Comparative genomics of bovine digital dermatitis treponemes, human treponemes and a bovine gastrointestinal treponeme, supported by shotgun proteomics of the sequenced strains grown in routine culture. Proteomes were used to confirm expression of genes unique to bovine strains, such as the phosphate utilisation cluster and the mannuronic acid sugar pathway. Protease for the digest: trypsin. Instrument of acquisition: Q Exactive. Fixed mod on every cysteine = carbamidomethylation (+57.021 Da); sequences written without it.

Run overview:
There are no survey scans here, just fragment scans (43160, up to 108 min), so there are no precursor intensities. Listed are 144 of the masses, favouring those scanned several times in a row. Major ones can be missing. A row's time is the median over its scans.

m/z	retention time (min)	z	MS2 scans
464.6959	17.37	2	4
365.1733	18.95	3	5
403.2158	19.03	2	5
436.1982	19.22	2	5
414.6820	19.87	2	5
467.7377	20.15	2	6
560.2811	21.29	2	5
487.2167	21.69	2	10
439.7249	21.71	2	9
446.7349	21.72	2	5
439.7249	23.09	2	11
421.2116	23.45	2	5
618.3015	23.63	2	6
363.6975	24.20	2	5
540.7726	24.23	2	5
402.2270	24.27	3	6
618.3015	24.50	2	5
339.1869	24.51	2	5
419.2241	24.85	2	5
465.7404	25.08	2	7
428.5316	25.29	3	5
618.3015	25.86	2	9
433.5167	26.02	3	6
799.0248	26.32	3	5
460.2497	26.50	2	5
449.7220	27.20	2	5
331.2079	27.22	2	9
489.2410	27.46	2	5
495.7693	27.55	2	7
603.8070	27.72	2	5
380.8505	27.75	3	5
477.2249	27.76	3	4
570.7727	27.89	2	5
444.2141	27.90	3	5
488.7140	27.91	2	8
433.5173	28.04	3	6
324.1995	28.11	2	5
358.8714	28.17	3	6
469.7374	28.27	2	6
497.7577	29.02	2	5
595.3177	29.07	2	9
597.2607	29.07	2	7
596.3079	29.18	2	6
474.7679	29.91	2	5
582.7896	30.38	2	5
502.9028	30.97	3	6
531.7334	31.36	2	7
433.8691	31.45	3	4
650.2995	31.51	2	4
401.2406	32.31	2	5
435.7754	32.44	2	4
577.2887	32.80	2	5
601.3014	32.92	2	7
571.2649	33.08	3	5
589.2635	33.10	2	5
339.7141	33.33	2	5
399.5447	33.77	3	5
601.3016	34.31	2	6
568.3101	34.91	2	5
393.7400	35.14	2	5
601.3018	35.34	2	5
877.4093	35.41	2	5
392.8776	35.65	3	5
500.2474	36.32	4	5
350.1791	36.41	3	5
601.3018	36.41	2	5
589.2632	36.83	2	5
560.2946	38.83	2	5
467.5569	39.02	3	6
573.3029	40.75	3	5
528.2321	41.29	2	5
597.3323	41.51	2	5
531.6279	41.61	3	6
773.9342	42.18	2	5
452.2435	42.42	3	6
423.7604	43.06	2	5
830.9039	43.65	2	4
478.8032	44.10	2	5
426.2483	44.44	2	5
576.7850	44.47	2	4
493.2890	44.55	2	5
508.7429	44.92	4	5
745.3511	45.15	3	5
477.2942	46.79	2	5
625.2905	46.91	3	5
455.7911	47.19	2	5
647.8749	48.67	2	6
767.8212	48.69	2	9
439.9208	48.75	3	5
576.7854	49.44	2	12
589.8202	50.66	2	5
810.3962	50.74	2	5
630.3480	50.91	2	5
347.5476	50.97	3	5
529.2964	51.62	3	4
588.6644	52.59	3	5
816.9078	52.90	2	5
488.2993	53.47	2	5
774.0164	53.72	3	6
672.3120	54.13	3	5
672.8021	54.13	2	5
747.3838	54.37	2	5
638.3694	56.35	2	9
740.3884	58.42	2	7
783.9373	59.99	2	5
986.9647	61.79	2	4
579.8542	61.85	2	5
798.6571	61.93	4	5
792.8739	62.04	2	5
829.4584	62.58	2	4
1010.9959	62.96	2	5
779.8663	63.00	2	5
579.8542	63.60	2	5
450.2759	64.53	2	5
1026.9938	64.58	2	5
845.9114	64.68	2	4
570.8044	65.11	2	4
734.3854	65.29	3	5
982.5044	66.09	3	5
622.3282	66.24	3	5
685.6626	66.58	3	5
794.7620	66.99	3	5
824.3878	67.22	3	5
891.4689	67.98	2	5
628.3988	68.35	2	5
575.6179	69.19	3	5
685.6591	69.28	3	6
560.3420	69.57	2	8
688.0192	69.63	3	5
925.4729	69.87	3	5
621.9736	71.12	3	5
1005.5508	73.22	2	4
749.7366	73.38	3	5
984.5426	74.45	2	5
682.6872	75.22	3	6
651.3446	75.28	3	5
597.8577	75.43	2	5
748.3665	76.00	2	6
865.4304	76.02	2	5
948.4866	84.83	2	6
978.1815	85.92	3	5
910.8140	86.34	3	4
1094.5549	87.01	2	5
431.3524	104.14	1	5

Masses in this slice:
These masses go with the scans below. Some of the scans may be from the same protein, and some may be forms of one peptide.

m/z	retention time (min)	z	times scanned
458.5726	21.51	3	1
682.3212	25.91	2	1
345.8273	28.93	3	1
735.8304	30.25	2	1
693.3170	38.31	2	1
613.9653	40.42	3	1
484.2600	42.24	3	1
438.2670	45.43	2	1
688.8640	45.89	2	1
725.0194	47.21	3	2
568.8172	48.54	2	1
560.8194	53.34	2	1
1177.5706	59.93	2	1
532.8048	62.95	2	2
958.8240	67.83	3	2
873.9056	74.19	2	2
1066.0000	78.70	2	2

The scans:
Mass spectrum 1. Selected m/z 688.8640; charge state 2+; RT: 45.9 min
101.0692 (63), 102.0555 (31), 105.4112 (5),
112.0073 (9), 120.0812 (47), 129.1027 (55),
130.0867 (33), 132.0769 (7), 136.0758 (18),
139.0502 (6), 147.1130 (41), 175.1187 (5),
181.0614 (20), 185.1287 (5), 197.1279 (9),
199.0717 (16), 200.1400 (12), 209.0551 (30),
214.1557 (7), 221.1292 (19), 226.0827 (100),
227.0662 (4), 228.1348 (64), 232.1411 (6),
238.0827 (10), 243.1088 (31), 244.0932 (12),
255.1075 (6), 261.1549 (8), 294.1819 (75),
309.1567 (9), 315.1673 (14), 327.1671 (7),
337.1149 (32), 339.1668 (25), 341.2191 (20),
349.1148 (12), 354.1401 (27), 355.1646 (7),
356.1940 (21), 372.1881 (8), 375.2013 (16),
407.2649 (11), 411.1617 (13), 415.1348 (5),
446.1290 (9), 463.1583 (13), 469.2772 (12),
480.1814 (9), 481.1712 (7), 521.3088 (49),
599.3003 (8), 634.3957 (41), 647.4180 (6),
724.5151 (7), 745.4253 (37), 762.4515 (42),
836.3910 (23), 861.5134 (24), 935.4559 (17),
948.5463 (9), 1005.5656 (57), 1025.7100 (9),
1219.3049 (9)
Putative IDs:
1. ENQGSVQINLFK (confidence 99%)
From: LysM domain-containing protein (TPE_2221, S5ZWD8, Treponema pedis)
Fragment assignments:
  226.0827 b2-H2O
  294.1819 y2
  228.1348 int VQ
  1005.5656 y9
  129.1027 y1-H2O
  521.3088 y4
  120.0812 immonium F
  762.4515 y6
  634.3957 y5
  147.1130 y1
  745.4253 y6-NH3
  130.0867 y1-NH3
  102.0555 a1
  243.1088 int NQ
  354.1401 b3-H2O
  861.5134 y7
  356.1940 int QIN
  341.2191 int VQI
  375.2013 int NLF
  315.1673 int SVQ
  411.1617 b4-H2O
  469.2772 int QINL
  244.0932 b2
  200.1400 int VQ-CO
  407.2649 y3
  948.5463 y8
  372.1881 int QGSV
  227.0662 b2-NH3

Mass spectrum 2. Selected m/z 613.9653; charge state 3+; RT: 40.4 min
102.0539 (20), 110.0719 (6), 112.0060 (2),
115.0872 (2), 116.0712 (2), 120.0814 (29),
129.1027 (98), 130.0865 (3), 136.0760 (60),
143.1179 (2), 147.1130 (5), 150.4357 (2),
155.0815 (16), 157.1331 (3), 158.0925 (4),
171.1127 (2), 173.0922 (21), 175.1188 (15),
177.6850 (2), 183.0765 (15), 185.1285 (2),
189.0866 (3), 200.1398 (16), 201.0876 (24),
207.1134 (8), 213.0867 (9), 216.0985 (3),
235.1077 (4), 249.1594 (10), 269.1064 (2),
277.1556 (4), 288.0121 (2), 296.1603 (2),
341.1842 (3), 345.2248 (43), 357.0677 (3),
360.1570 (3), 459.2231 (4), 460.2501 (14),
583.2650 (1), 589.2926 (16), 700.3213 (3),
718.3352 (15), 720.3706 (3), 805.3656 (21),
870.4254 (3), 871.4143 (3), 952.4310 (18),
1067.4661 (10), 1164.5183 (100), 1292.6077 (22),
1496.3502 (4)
Putative IDs:
1. EAIYAKPDFSEEDGIR (confidence 99%)
From: Probable ATP-binding protein YbiT (TPE_1944, S6A0Y1, Treponema pedis)
Fragment assignments:
  1164.5183 y10
  136.0760 immonium Y
  345.2248 y3
  120.0814 immonium F
  201.0876 b2
  1292.6077 y11
  805.3656 y7
  173.0922 a2
  102.0539 a1
  952.4310 y8
  200.1398 int AK
  589.2926 y5
  718.3352 y6
  183.0765 b2-H2O
  175.1188 y1
  460.2501 y4
  249.1594 int IY-CO
  1067.4661 y9
  213.0867 int PD
  207.1134 int YA-CO
  459.2231 b4-H2O
  158.0925 y1-NH3
  235.1077 int YA
  277.1556 int IY
  870.4254 b8-H2O
  360.1570 int PDF
  871.4143 b8-NH3
  341.1842 int KPD
  700.3213 y6-H2O
  157.1331 int AI-CO
  171.1127 int GI
  296.1603 b3-H2O
  143.1179 int GI-CO
  185.1285 int AI

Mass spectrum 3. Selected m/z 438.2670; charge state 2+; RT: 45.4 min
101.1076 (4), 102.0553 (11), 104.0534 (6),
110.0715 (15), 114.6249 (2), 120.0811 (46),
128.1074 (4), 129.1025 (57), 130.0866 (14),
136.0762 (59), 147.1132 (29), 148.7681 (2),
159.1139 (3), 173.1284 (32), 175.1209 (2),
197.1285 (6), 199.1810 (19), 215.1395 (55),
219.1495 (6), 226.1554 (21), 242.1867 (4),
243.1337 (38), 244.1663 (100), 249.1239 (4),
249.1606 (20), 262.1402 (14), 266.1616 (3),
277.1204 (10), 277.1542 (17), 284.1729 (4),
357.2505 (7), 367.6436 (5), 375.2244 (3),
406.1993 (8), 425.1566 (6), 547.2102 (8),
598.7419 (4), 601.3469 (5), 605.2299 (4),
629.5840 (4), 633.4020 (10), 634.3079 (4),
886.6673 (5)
Putative IDs: none found

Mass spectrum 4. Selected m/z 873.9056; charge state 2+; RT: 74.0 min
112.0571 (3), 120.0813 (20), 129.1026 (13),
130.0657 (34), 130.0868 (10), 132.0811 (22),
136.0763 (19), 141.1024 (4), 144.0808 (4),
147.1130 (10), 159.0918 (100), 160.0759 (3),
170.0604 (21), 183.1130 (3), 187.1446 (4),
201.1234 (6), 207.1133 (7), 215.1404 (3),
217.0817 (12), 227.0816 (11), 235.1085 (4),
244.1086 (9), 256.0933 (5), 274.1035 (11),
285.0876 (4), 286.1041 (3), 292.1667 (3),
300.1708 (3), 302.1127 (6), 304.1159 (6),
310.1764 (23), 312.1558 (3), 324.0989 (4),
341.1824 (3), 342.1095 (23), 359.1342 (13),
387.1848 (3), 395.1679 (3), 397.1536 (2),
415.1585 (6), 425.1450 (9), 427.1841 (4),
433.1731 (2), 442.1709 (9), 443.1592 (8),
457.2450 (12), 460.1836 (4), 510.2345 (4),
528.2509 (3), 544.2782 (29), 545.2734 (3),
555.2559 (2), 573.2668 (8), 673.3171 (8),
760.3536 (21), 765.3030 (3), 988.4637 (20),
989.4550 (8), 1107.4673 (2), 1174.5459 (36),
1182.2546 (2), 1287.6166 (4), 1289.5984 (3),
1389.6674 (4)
Putative IDs:
1. WGDTLWDLSESFYK (confidence 99%)
From: LysM domain-containing protein (TPE_2221, S5ZWD8, Treponema pedis)
Fragment assignments:
  159.0918 immonium W
  1174.5459 y9
  544.2782 y4
  310.1764 y2
  760.3536 y6
  120.0813 immonium F
  988.4637 y8
  136.0763 immonium Y
  129.1026 y1-H2O
  359.1342 b3
  457.2450 y3
  217.0817 int DT
  274.1035 int GDT
  147.1130 y1
  130.0868 y1-NH3
  442.1709 b4-H2O
  244.1086 b2
  673.3171 y5
  573.2668 b5
  207.1133 int SF-CO
  304.1159 int SES
  201.1234 int LS
  302.1127 int WD
  256.0933 int GDT-H2O
  1287.6166 y10
  460.1836 b4
  235.1085 int SF
  187.1446 int TL-CO
  215.1404 int TL
  545.2734 a5
  183.1130 int LS-H2O
  387.1848 int GDTL
  286.1041 int SES-H2O
  300.1708 int LW
  292.1667 y2-H2O
  555.2559 b5-H2O

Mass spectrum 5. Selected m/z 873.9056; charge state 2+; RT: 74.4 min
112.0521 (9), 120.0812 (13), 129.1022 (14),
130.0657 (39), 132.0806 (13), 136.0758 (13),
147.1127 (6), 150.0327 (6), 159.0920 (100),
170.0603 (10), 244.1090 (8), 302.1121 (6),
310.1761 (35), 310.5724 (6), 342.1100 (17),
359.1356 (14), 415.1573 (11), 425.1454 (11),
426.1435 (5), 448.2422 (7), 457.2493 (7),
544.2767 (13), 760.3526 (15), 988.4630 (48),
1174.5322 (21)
Same precursor as scan 4 and at about the same time. The peaks in common include that scan's b3, y1, y2, y3, y4, y6, y8 and y9.
Putative IDs:
1. WGDTLWDLSESFYK (confidence 99%)
From: LysM domain-containing protein (TPE_2221, S5ZWD8, Treponema pedis)
Fragment assignments:
  159.0920 immonium W
  988.4630 y8
  310.1761 y2
  1174.5322 y9
  760.3526 y6
  359.1356 b3
  129.1022 y1-H2O
  136.0758 immonium Y
  544.2767 y4
  120.0812 immonium F
  244.1090 b2
  457.2493 y3
  147.1127 y1
  302.1121 int WD

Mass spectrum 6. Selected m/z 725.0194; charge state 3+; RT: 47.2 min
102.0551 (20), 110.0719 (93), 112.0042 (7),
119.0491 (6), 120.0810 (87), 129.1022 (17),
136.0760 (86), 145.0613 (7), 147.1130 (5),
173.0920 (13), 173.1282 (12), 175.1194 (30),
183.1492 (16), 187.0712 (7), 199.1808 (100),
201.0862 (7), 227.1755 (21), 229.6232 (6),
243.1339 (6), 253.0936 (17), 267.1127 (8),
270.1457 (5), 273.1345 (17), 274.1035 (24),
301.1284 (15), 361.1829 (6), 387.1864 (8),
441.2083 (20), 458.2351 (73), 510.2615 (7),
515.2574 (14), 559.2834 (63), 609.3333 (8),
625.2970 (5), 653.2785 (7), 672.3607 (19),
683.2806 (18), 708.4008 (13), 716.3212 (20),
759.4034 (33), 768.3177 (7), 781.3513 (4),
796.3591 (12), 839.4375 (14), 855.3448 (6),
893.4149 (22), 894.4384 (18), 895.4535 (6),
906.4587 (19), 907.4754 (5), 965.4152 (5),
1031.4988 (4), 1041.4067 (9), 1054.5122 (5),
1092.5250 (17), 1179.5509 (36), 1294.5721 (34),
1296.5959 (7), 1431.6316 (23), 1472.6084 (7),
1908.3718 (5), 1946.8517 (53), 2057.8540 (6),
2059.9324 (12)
Putative IDs:
1. ILSGELEHDSGEFSITPGER (confidence 99%)
From: Probable ATP-binding protein YbiT (TPE_1944, S6A0Y1, Treponema pedis)
Fragment assignments:
  199.1808 a2
  110.0719 immonium H
  120.0810 immonium F
  458.2351 y4
  559.2834 y5
  1946.8517 y18
  1179.5509 y11
  1294.5721 y12
  759.4034 y7
  175.1194 y1
  274.1035 int SGE
  1431.6316 y13
  893.4149 y16-NH3^2
  227.1755 b2
  441.2083 y4-NH3
  716.3212 y13^2
  102.0551 immonium E
  906.4587 y8
  672.3607 y6
  1092.5250 y10
  2059.9324 y19
  387.1864 int LSGE
  145.0613 int SG
  187.0712 int GE
  243.1339 int EL
  229.6232 y4^2
  361.1829 y3
  625.2970 b12-H2O^2
  965.4152 y18-NH3^2

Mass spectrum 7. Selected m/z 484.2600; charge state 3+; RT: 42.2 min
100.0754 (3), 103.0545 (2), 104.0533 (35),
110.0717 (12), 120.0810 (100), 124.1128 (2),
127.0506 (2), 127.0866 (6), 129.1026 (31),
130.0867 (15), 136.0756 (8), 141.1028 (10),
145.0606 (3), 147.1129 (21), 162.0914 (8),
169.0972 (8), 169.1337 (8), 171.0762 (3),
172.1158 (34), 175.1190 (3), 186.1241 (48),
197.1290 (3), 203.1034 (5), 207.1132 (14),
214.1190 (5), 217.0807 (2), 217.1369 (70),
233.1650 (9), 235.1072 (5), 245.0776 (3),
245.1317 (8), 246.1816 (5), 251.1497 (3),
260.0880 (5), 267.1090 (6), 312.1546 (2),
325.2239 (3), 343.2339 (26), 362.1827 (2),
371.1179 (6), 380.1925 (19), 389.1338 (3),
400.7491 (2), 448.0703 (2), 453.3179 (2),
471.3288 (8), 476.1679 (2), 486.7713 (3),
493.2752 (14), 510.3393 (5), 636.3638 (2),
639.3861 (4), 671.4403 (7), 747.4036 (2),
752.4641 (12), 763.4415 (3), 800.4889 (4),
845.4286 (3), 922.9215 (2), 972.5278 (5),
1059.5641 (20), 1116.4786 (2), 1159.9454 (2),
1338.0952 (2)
Putative IDs:
1. MLFSGDESLKPVK (confidence 99%)
From: Probable ATP-binding protein YbiT (TPE_1944, S6A0Y1, Treponema pedis)
Fragment assignments:
  120.0810 immonium F
  217.1369 a2
  104.0533 immonium M
  129.1026 y1-H2O
  343.2339 y3
  147.1129 y1
  1059.5641 y10
  130.0867 y1-NH3
  207.1132 int FS-CO
  169.1337 int PV-CO
  471.3288 y4
  245.1317 b2
  671.4403 y6
  246.1816 y2
  972.5278 y9
  260.0880 int SGD
  235.1072 int FS
  800.4889 y7
  325.2239 y3-H2O
  486.7713 y9^2
  145.0606 int SG
  197.1290 int PV
  245.0776 int DE
  453.3179 y4-H2O
  127.0506 int SG-H2O
  217.0807 int ES
  400.7491 y7^2

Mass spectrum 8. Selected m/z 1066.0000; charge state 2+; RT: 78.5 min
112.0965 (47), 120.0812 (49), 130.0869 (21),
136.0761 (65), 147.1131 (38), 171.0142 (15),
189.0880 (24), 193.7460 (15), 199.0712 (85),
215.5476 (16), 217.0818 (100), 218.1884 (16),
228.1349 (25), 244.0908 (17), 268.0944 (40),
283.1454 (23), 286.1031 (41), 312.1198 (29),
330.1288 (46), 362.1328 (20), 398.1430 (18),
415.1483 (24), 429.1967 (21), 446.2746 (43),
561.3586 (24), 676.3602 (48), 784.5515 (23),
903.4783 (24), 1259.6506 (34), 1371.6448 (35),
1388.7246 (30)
Putative IDs:
1. DTSEYFENELNITEWLK (confidence 90%)
From: Probable ATP-binding protein YbiT (TPE_1944, S6A0Y1, Treponema pedis)
Fragment assignments:
  217.0818 b2
  199.0712 b2-H2O
  136.0761 immonium Y
  120.0812 immonium F
  676.3602 y5
  446.2746 y3
  286.1031 b3-H2O
  147.1131 y1
  1259.6506 y10
  1388.7246 y11
  228.1349 int LN
  903.4783 y7
  415.1483 b4-H2O
  189.0880 a2
  130.0869 y1-NH3
  244.0908 int EN

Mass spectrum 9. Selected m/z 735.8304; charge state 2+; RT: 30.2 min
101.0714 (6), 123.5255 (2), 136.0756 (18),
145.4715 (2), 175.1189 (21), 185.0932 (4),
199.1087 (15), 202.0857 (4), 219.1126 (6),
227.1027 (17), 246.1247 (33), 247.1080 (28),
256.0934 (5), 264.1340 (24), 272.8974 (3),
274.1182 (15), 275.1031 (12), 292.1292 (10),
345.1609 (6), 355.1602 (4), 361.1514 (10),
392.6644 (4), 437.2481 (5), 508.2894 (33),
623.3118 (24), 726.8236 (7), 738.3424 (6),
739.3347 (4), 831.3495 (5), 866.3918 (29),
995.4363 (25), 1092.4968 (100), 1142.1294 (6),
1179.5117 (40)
Putative IDs:
1. QYSPEQDDAYVR (confidence 99%)
From: Probable ATP-binding protein YbiT (TPE_1944, S6A0Y1, Treponema pedis)
Fragment assignments:
  1092.4968 y9
  1179.5117 y10
  508.2894 y4
  866.3918 y7
  995.4363 y8
  264.1340 a2
  623.3118 y5
  175.1189 y1
  136.0756 immonium Y
  227.1027 int PE
  199.1087 int PE-CO
  274.1182 b2-H2O
  275.1031 b2-NH3
  292.1292 b2
  361.1514 b3-H2O
  726.8236 precursor-H2O^2
  101.0714 a1
  738.3424 y6
  437.2481 y3
  185.0932 int SP
  355.1602 int PEQ

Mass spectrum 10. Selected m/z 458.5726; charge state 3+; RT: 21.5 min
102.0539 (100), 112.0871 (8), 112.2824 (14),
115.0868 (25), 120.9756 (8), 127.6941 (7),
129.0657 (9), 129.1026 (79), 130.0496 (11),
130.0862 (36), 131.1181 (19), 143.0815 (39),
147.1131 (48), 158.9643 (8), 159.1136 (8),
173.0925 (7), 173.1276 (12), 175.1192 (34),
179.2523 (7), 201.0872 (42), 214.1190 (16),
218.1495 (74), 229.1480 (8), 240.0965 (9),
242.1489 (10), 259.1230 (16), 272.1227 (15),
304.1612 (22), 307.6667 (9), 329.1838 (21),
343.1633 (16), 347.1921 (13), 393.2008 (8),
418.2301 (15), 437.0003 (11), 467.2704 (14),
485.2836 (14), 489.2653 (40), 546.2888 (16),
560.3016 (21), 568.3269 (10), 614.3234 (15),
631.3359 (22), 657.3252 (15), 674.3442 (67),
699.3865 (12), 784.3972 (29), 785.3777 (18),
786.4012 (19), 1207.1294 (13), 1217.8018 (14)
Putative IDs:
1. RKAEEEAAAAEAK (confidence 99%)
From: LysM domain-containing protein (TPE_2221, S5ZWD8, Treponema pedis)
Fragment assignments:
  102.0539 immonium E
  129.1026 y1-H2O
  218.1495 y2
  147.1131 y1
  489.2653 y5
  130.0862 y1-NH3
  631.3359 y7
  560.3016 y6
  329.1838 y3-H2O
  343.1633 int EAAA
  214.1190 int AAA
  418.2301 y4
  272.1227 int EAA
  614.3234 b5
  467.2704 b4-H2O
  485.2836 b4
  347.1921 y3
  307.6667 b5^2
  112.0871 immonium R-NH3

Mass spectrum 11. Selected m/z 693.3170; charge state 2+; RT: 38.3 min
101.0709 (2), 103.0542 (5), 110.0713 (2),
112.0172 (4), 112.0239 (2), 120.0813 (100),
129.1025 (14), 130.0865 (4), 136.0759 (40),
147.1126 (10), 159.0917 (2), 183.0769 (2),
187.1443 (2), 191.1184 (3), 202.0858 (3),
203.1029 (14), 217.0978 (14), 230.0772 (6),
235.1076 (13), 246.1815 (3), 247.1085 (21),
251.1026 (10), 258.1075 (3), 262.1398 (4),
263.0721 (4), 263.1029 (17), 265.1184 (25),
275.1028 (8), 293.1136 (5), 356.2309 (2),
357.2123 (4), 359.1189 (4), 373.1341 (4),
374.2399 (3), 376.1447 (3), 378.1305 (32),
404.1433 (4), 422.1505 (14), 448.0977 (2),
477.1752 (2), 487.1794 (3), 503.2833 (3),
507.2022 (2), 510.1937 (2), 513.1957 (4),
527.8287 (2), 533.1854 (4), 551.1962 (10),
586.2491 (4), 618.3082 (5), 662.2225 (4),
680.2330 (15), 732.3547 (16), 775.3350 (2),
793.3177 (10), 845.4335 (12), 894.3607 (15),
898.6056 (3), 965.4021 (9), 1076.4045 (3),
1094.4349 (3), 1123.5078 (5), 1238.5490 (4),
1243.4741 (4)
Putative IDs:
1. FDDYINDEQVK (confidence 99%)
From: Probable ATP-binding protein YbiT (TPE_1944, S6A0Y1, Treponema pedis)
Fragment assignments:
  120.0813 immonium F
  136.0759 immonium Y
  378.1305 b3
  263.1029 b2
  732.3547 y6
  129.1025 y1-H2O
  235.1076 a2
  845.4335 y7
  147.1126 y1
  230.0772 int ND
  618.3082 y5
  130.0865 y1-NH3
  359.1189 int NDE
  357.2123 y3-NH3
  1238.5490 y10
  373.1341 int DEQ
  487.1794 int NDEQ
  374.2399 y3
  503.2833 y4
  246.1815 y2
  258.1075 int EQ
  101.0709 immonium Q
  356.2309 y3-H2O

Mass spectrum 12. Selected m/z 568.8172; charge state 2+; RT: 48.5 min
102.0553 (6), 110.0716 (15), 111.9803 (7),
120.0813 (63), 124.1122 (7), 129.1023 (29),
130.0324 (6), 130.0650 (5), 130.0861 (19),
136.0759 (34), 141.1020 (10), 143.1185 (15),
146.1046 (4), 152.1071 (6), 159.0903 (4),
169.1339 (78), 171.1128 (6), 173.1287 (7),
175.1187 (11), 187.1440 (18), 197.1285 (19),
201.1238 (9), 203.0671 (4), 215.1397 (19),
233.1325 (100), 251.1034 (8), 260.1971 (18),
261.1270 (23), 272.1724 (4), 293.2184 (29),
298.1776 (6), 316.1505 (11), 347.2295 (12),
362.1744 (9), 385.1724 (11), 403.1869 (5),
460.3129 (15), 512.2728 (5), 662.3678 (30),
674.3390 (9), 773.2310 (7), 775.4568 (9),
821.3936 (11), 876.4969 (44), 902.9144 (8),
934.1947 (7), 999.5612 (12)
Putative IDs:
1. M[+15.9949]ITISDLSLK (confidence 99%)
From: Probable ATP-binding protein YbiT (TPE_1944, S6A0Y1, Treponema pedis)
Fragment assignments:
  233.1325 a2
  876.4969 y8
  662.3678 y6
  129.1023 y1-H2O
  261.1270 b2
  197.1285 b2-CH4SO
  130.0861 y1-NH3
  260.1971 y2
  460.3129 y4
  347.2295 y3
  316.1505 int ISD
  775.4568 y7
  362.1744 b3
  298.1776 b3-CH4SO

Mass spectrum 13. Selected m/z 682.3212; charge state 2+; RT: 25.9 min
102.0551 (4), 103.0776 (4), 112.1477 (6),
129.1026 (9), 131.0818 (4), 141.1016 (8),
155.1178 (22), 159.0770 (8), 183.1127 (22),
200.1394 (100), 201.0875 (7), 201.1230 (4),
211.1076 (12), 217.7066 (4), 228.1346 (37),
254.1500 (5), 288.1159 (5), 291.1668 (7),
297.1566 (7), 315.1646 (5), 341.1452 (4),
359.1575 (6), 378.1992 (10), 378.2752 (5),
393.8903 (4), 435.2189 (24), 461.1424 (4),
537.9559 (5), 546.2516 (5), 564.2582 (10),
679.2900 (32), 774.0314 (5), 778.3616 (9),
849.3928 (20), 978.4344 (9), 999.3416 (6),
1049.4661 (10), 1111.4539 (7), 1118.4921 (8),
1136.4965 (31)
Putative IDs:
1. NLSAEAVDEGSGSK (confidence 99%)
From: LysM domain-containing protein (TPE_2221, S5ZWD8, Treponema pedis)
Fragment assignments:
  200.1394 a2
  228.1346 b2
  679.2900 y7
  1136.4965 y12
  435.2189 y5
  183.1127 int LS-H2O
  849.3928 y9
  211.1076 b2-NH3
  564.2582 y6
  378.1992 y4
  1049.4661 y11
  778.3616 y8
  978.4344 y10
  129.1026 y1-H2O
  159.0770 int SA
  1118.4921 y12-H2O
  297.1566 b3-H2O
  201.0875 int AE
  291.1668 y3
  359.1575 int SAEA
  546.2516 y6-H2O
  288.1159 int SAE
  315.1646 b3
  201.1230 int LS
  131.0818 int SA-CO
  102.0551 immonium E

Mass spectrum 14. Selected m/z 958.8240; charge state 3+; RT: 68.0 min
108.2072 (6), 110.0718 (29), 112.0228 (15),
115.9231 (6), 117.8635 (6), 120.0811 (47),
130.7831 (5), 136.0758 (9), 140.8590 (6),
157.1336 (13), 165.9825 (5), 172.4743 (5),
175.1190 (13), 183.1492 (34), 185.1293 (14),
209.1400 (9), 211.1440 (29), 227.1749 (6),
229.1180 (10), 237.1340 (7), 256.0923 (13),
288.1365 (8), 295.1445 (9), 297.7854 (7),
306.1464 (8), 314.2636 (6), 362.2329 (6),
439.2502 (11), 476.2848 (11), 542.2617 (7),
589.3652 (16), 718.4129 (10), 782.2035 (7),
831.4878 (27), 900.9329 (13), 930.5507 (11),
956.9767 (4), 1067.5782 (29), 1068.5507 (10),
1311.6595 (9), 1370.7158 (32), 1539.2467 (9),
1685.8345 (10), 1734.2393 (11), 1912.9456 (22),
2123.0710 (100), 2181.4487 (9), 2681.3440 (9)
Putative IDs:
1. LADGTFFPILDENASSEHVIELTTVR (confidence 90%)
From: LysM domain-containing protein (TPE_2221, S5ZWD8, Treponema pedis)
Fragment assignments:
  2123.0710 y19
  120.0811 immonium F
  183.1492 int PI-CO
  1370.7158 y12
  110.0718 immonium H
  211.1440 int PI
  831.4878 y7
  1912.9456 y17
  589.3652 y5
  185.1293 b2
  175.1190 y1
  157.1336 a2
  439.2502 int PILD
  476.2848 y4
  930.5507 y8
  229.1180 int LD
  718.4129 y6
  209.1400 int HV-CO
  295.1445 int FF
  237.1340 int HV
  227.1749 int IL
  956.9767 y17^2

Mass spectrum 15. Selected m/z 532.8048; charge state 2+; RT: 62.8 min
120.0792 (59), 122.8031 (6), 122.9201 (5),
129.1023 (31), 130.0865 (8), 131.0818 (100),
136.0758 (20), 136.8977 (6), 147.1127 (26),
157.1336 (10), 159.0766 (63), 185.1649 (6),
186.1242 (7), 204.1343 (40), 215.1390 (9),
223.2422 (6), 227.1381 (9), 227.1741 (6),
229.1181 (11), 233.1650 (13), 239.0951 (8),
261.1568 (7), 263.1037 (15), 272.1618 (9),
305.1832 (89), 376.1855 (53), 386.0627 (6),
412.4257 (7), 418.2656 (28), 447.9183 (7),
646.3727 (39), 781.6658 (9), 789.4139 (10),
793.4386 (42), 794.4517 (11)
Putative IDs:
1. SALFDILTGK (confidence 99%)
From: Probable ATP-binding protein YbiT (TPE_1944, S6A0Y1, Treponema pedis)
Fragment assignments:
  131.0818 a2
  305.1832 y3
  159.0766 b2
  120.0792 immonium F
  376.1855 int LFD
  793.4386 y7
  204.1343 y2
  646.3727 y6
  129.1023 y1-H2O
  418.2656 y4
  147.1127 y1
  263.1037 int FD
  229.1181 int DI
  215.1390 int LT
  272.1618 b3
  130.0865 y1-NH3
  186.1242 y2-H2O
  227.1741 int IL

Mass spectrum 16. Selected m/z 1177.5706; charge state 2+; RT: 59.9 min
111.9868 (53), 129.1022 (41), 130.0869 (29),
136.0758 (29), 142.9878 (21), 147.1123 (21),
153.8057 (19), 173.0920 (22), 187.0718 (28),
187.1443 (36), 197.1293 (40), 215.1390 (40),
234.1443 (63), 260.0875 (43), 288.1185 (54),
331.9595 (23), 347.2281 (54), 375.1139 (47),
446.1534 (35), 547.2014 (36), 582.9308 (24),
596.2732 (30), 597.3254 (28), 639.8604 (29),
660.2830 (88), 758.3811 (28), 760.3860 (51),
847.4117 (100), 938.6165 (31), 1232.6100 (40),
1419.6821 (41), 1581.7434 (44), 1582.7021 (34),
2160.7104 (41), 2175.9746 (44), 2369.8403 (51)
Putative IDs:
1. ITADSGDIYWGQTVSYSYLSK (confidence 99%)
From: Probable ATP-binding protein YbiT (TPE_1944, S6A0Y1, Treponema pedis)
Fragment assignments:
  847.4117 y7
  660.2830 b7
  234.1443 y2
  288.1185 int TAD
  347.2281 y3
  760.3860 y6
  375.1139 int DSGD
  1581.7434 y13
  260.0875 int DSG
  129.1022 y1-H2O
  215.1390 b2
  1232.6100 y11
  197.1293 b2-H2O
  187.1443 a2
  130.0869 y1-NH3
  136.0758 immonium Y
  187.0718 int AD
  597.3254 y5
  173.0920 int TA
  147.1123 y1

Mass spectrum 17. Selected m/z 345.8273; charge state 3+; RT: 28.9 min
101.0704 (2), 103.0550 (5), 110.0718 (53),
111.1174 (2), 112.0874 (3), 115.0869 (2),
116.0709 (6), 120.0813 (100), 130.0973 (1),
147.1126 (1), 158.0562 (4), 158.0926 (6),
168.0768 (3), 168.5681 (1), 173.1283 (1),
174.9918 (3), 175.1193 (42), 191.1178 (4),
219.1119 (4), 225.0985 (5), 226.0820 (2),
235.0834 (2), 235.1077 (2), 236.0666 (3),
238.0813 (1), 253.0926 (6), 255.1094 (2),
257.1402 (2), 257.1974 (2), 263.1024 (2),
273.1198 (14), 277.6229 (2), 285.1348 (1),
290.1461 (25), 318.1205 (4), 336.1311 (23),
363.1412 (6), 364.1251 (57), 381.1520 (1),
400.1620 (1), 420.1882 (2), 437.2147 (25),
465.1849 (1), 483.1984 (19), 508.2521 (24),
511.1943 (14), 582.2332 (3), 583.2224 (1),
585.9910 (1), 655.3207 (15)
Putative IDs:
1. QDHFAFDR (confidence 99%)
From: Probable ATP-binding protein YbiT (TPE_1944, S6A0Y1, Treponema pedis)
Fragment assignments:
  120.0813 immonium F
  364.1251 b3-NH3
  110.0718 immonium H
  175.1193 y1
  290.1461 y2
  437.2147 y3
  508.2521 y4
  655.3207 y5
  511.1943 b4-NH3
  273.1198 y2-NH3
  158.0926 y1-NH3
  253.0926 int DH
  363.1412 b3-H2O
  225.0985 int DH-CO
  219.1119 y3^2
  582.2332 b5-NH3
  112.0874 immonium R-NH3
  420.1882 y3-NH3
  226.0820 b2-H2O
  263.1024 int FD
  101.0704 a1
  257.1402 int HF-CO
  235.1077 int FD-CO
  381.1520 b3
  285.1348 int HF
  400.1620 int DHF

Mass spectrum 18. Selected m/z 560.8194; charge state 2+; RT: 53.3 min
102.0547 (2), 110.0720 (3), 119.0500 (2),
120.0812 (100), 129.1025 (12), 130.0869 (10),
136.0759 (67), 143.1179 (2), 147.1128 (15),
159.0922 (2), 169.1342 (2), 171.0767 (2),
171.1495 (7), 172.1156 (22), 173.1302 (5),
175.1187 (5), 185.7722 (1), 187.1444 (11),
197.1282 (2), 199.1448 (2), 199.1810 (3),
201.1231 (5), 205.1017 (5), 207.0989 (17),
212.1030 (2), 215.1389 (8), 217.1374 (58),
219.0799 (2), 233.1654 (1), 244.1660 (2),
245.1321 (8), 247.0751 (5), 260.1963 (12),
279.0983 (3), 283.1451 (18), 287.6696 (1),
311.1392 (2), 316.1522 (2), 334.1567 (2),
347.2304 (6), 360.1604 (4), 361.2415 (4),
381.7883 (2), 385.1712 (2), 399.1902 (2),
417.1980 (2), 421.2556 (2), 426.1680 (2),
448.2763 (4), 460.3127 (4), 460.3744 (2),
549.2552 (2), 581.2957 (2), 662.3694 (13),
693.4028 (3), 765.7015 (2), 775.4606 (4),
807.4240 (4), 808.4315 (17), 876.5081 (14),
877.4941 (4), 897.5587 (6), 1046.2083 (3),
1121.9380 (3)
Compared with scan 12, the neutral mass is about 16.00 Da lighter. Shared peaks include scan 12's y2, y3, y4, y6, y7 and y8. Moved by the same mass: that scan's b2 to 245.1321.
Putative IDs:
1. MITISDLSLK (confidence 99%)
From: Probable ATP-binding protein YbiT (TPE_1944, S6A0Y1, Treponema pedis)
Fragment assignments:
  217.1374 a2
  147.1128 y1
  876.5081 y8
  662.3694 y6
  129.1025 y1-H2O
  260.1963 y2
  130.0869 y1-NH3
  245.1321 b2
  347.2304 y3
  460.3127 y4
  775.4606 y7
  417.1980 int TISD
  316.1522 int ISD

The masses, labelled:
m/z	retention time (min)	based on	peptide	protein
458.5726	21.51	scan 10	RKAEEEAAAAEAK	LysM domain-containing protein (S5ZWD8)
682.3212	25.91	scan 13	NLSAEAVDEGSGSK	LysM domain-containing protein (S5ZWD8)
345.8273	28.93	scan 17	QDHFAFDR	Probable ATP-binding protein YbiT (S6A0Y1)
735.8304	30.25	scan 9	QYSPEQDDAYVR	Probable ATP-binding protein YbiT (S6A0Y1)
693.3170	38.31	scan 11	FDDYINDEQVK	Probable ATP-binding protein YbiT (S6A0Y1)
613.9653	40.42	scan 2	EAIYAKPDFSEEDGIR	Probable ATP-binding protein YbiT (S6A0Y1)
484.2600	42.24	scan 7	MLFSGDESLKPVK	Probable ATP-binding protein YbiT (S6A0Y1)
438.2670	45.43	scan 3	not assigned	-
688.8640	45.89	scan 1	ENQGSVQINLFK	LysM domain-containing protein (S5ZWD8)
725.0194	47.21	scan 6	ILSGELEHDSGEFSITPGER	Probable ATP-binding protein YbiT (S6A0Y1)
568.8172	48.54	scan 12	M[+15.9949]ITISDLSLK	Probable ATP-binding protein YbiT (S6A0Y1)
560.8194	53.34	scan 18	MITISDLSLK	Probable ATP-binding protein YbiT (S6A0Y1)
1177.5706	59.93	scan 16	ITADSGDIYWGQTVSYSYLSK	Probable ATP-binding protein YbiT (S6A0Y1)
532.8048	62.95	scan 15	SALFDILTGK	Probable ATP-binding protein YbiT (S6A0Y1)
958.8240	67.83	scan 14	LADGTFFPILDENASSEHVIELTTVR	LysM domain-containing protein (S5ZWD8)
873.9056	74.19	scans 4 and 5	WGDTLWDLSESFYK	LysM domain-containing protein (S5ZWD8)
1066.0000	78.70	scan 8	DTSEYFENELNITEWLK	Probable ATP-binding protein YbiT (S6A0Y1)

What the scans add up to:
- Scans 1, 4, 5, 10, 13 and 14: 5 peptides of LysM domain-containing protein (TPE_2221, S5ZWD8, Treponema pedis). These scans cover residues 39-76, 115-128, 268-280 and 336-349 of its 380 residues.
- Scans 2, 6, 7, 8, 9, 11, 12, 15, 16, 17 and 18: 10 peptides of Probable ATP-binding protein YbiT (TPE_1944, S6A0Y1, Treponema pedis). These scans cover residues 1-10, 46-65, 71-78, 100-115, 365-424, 430-442 and 525-535 of its 551 residues.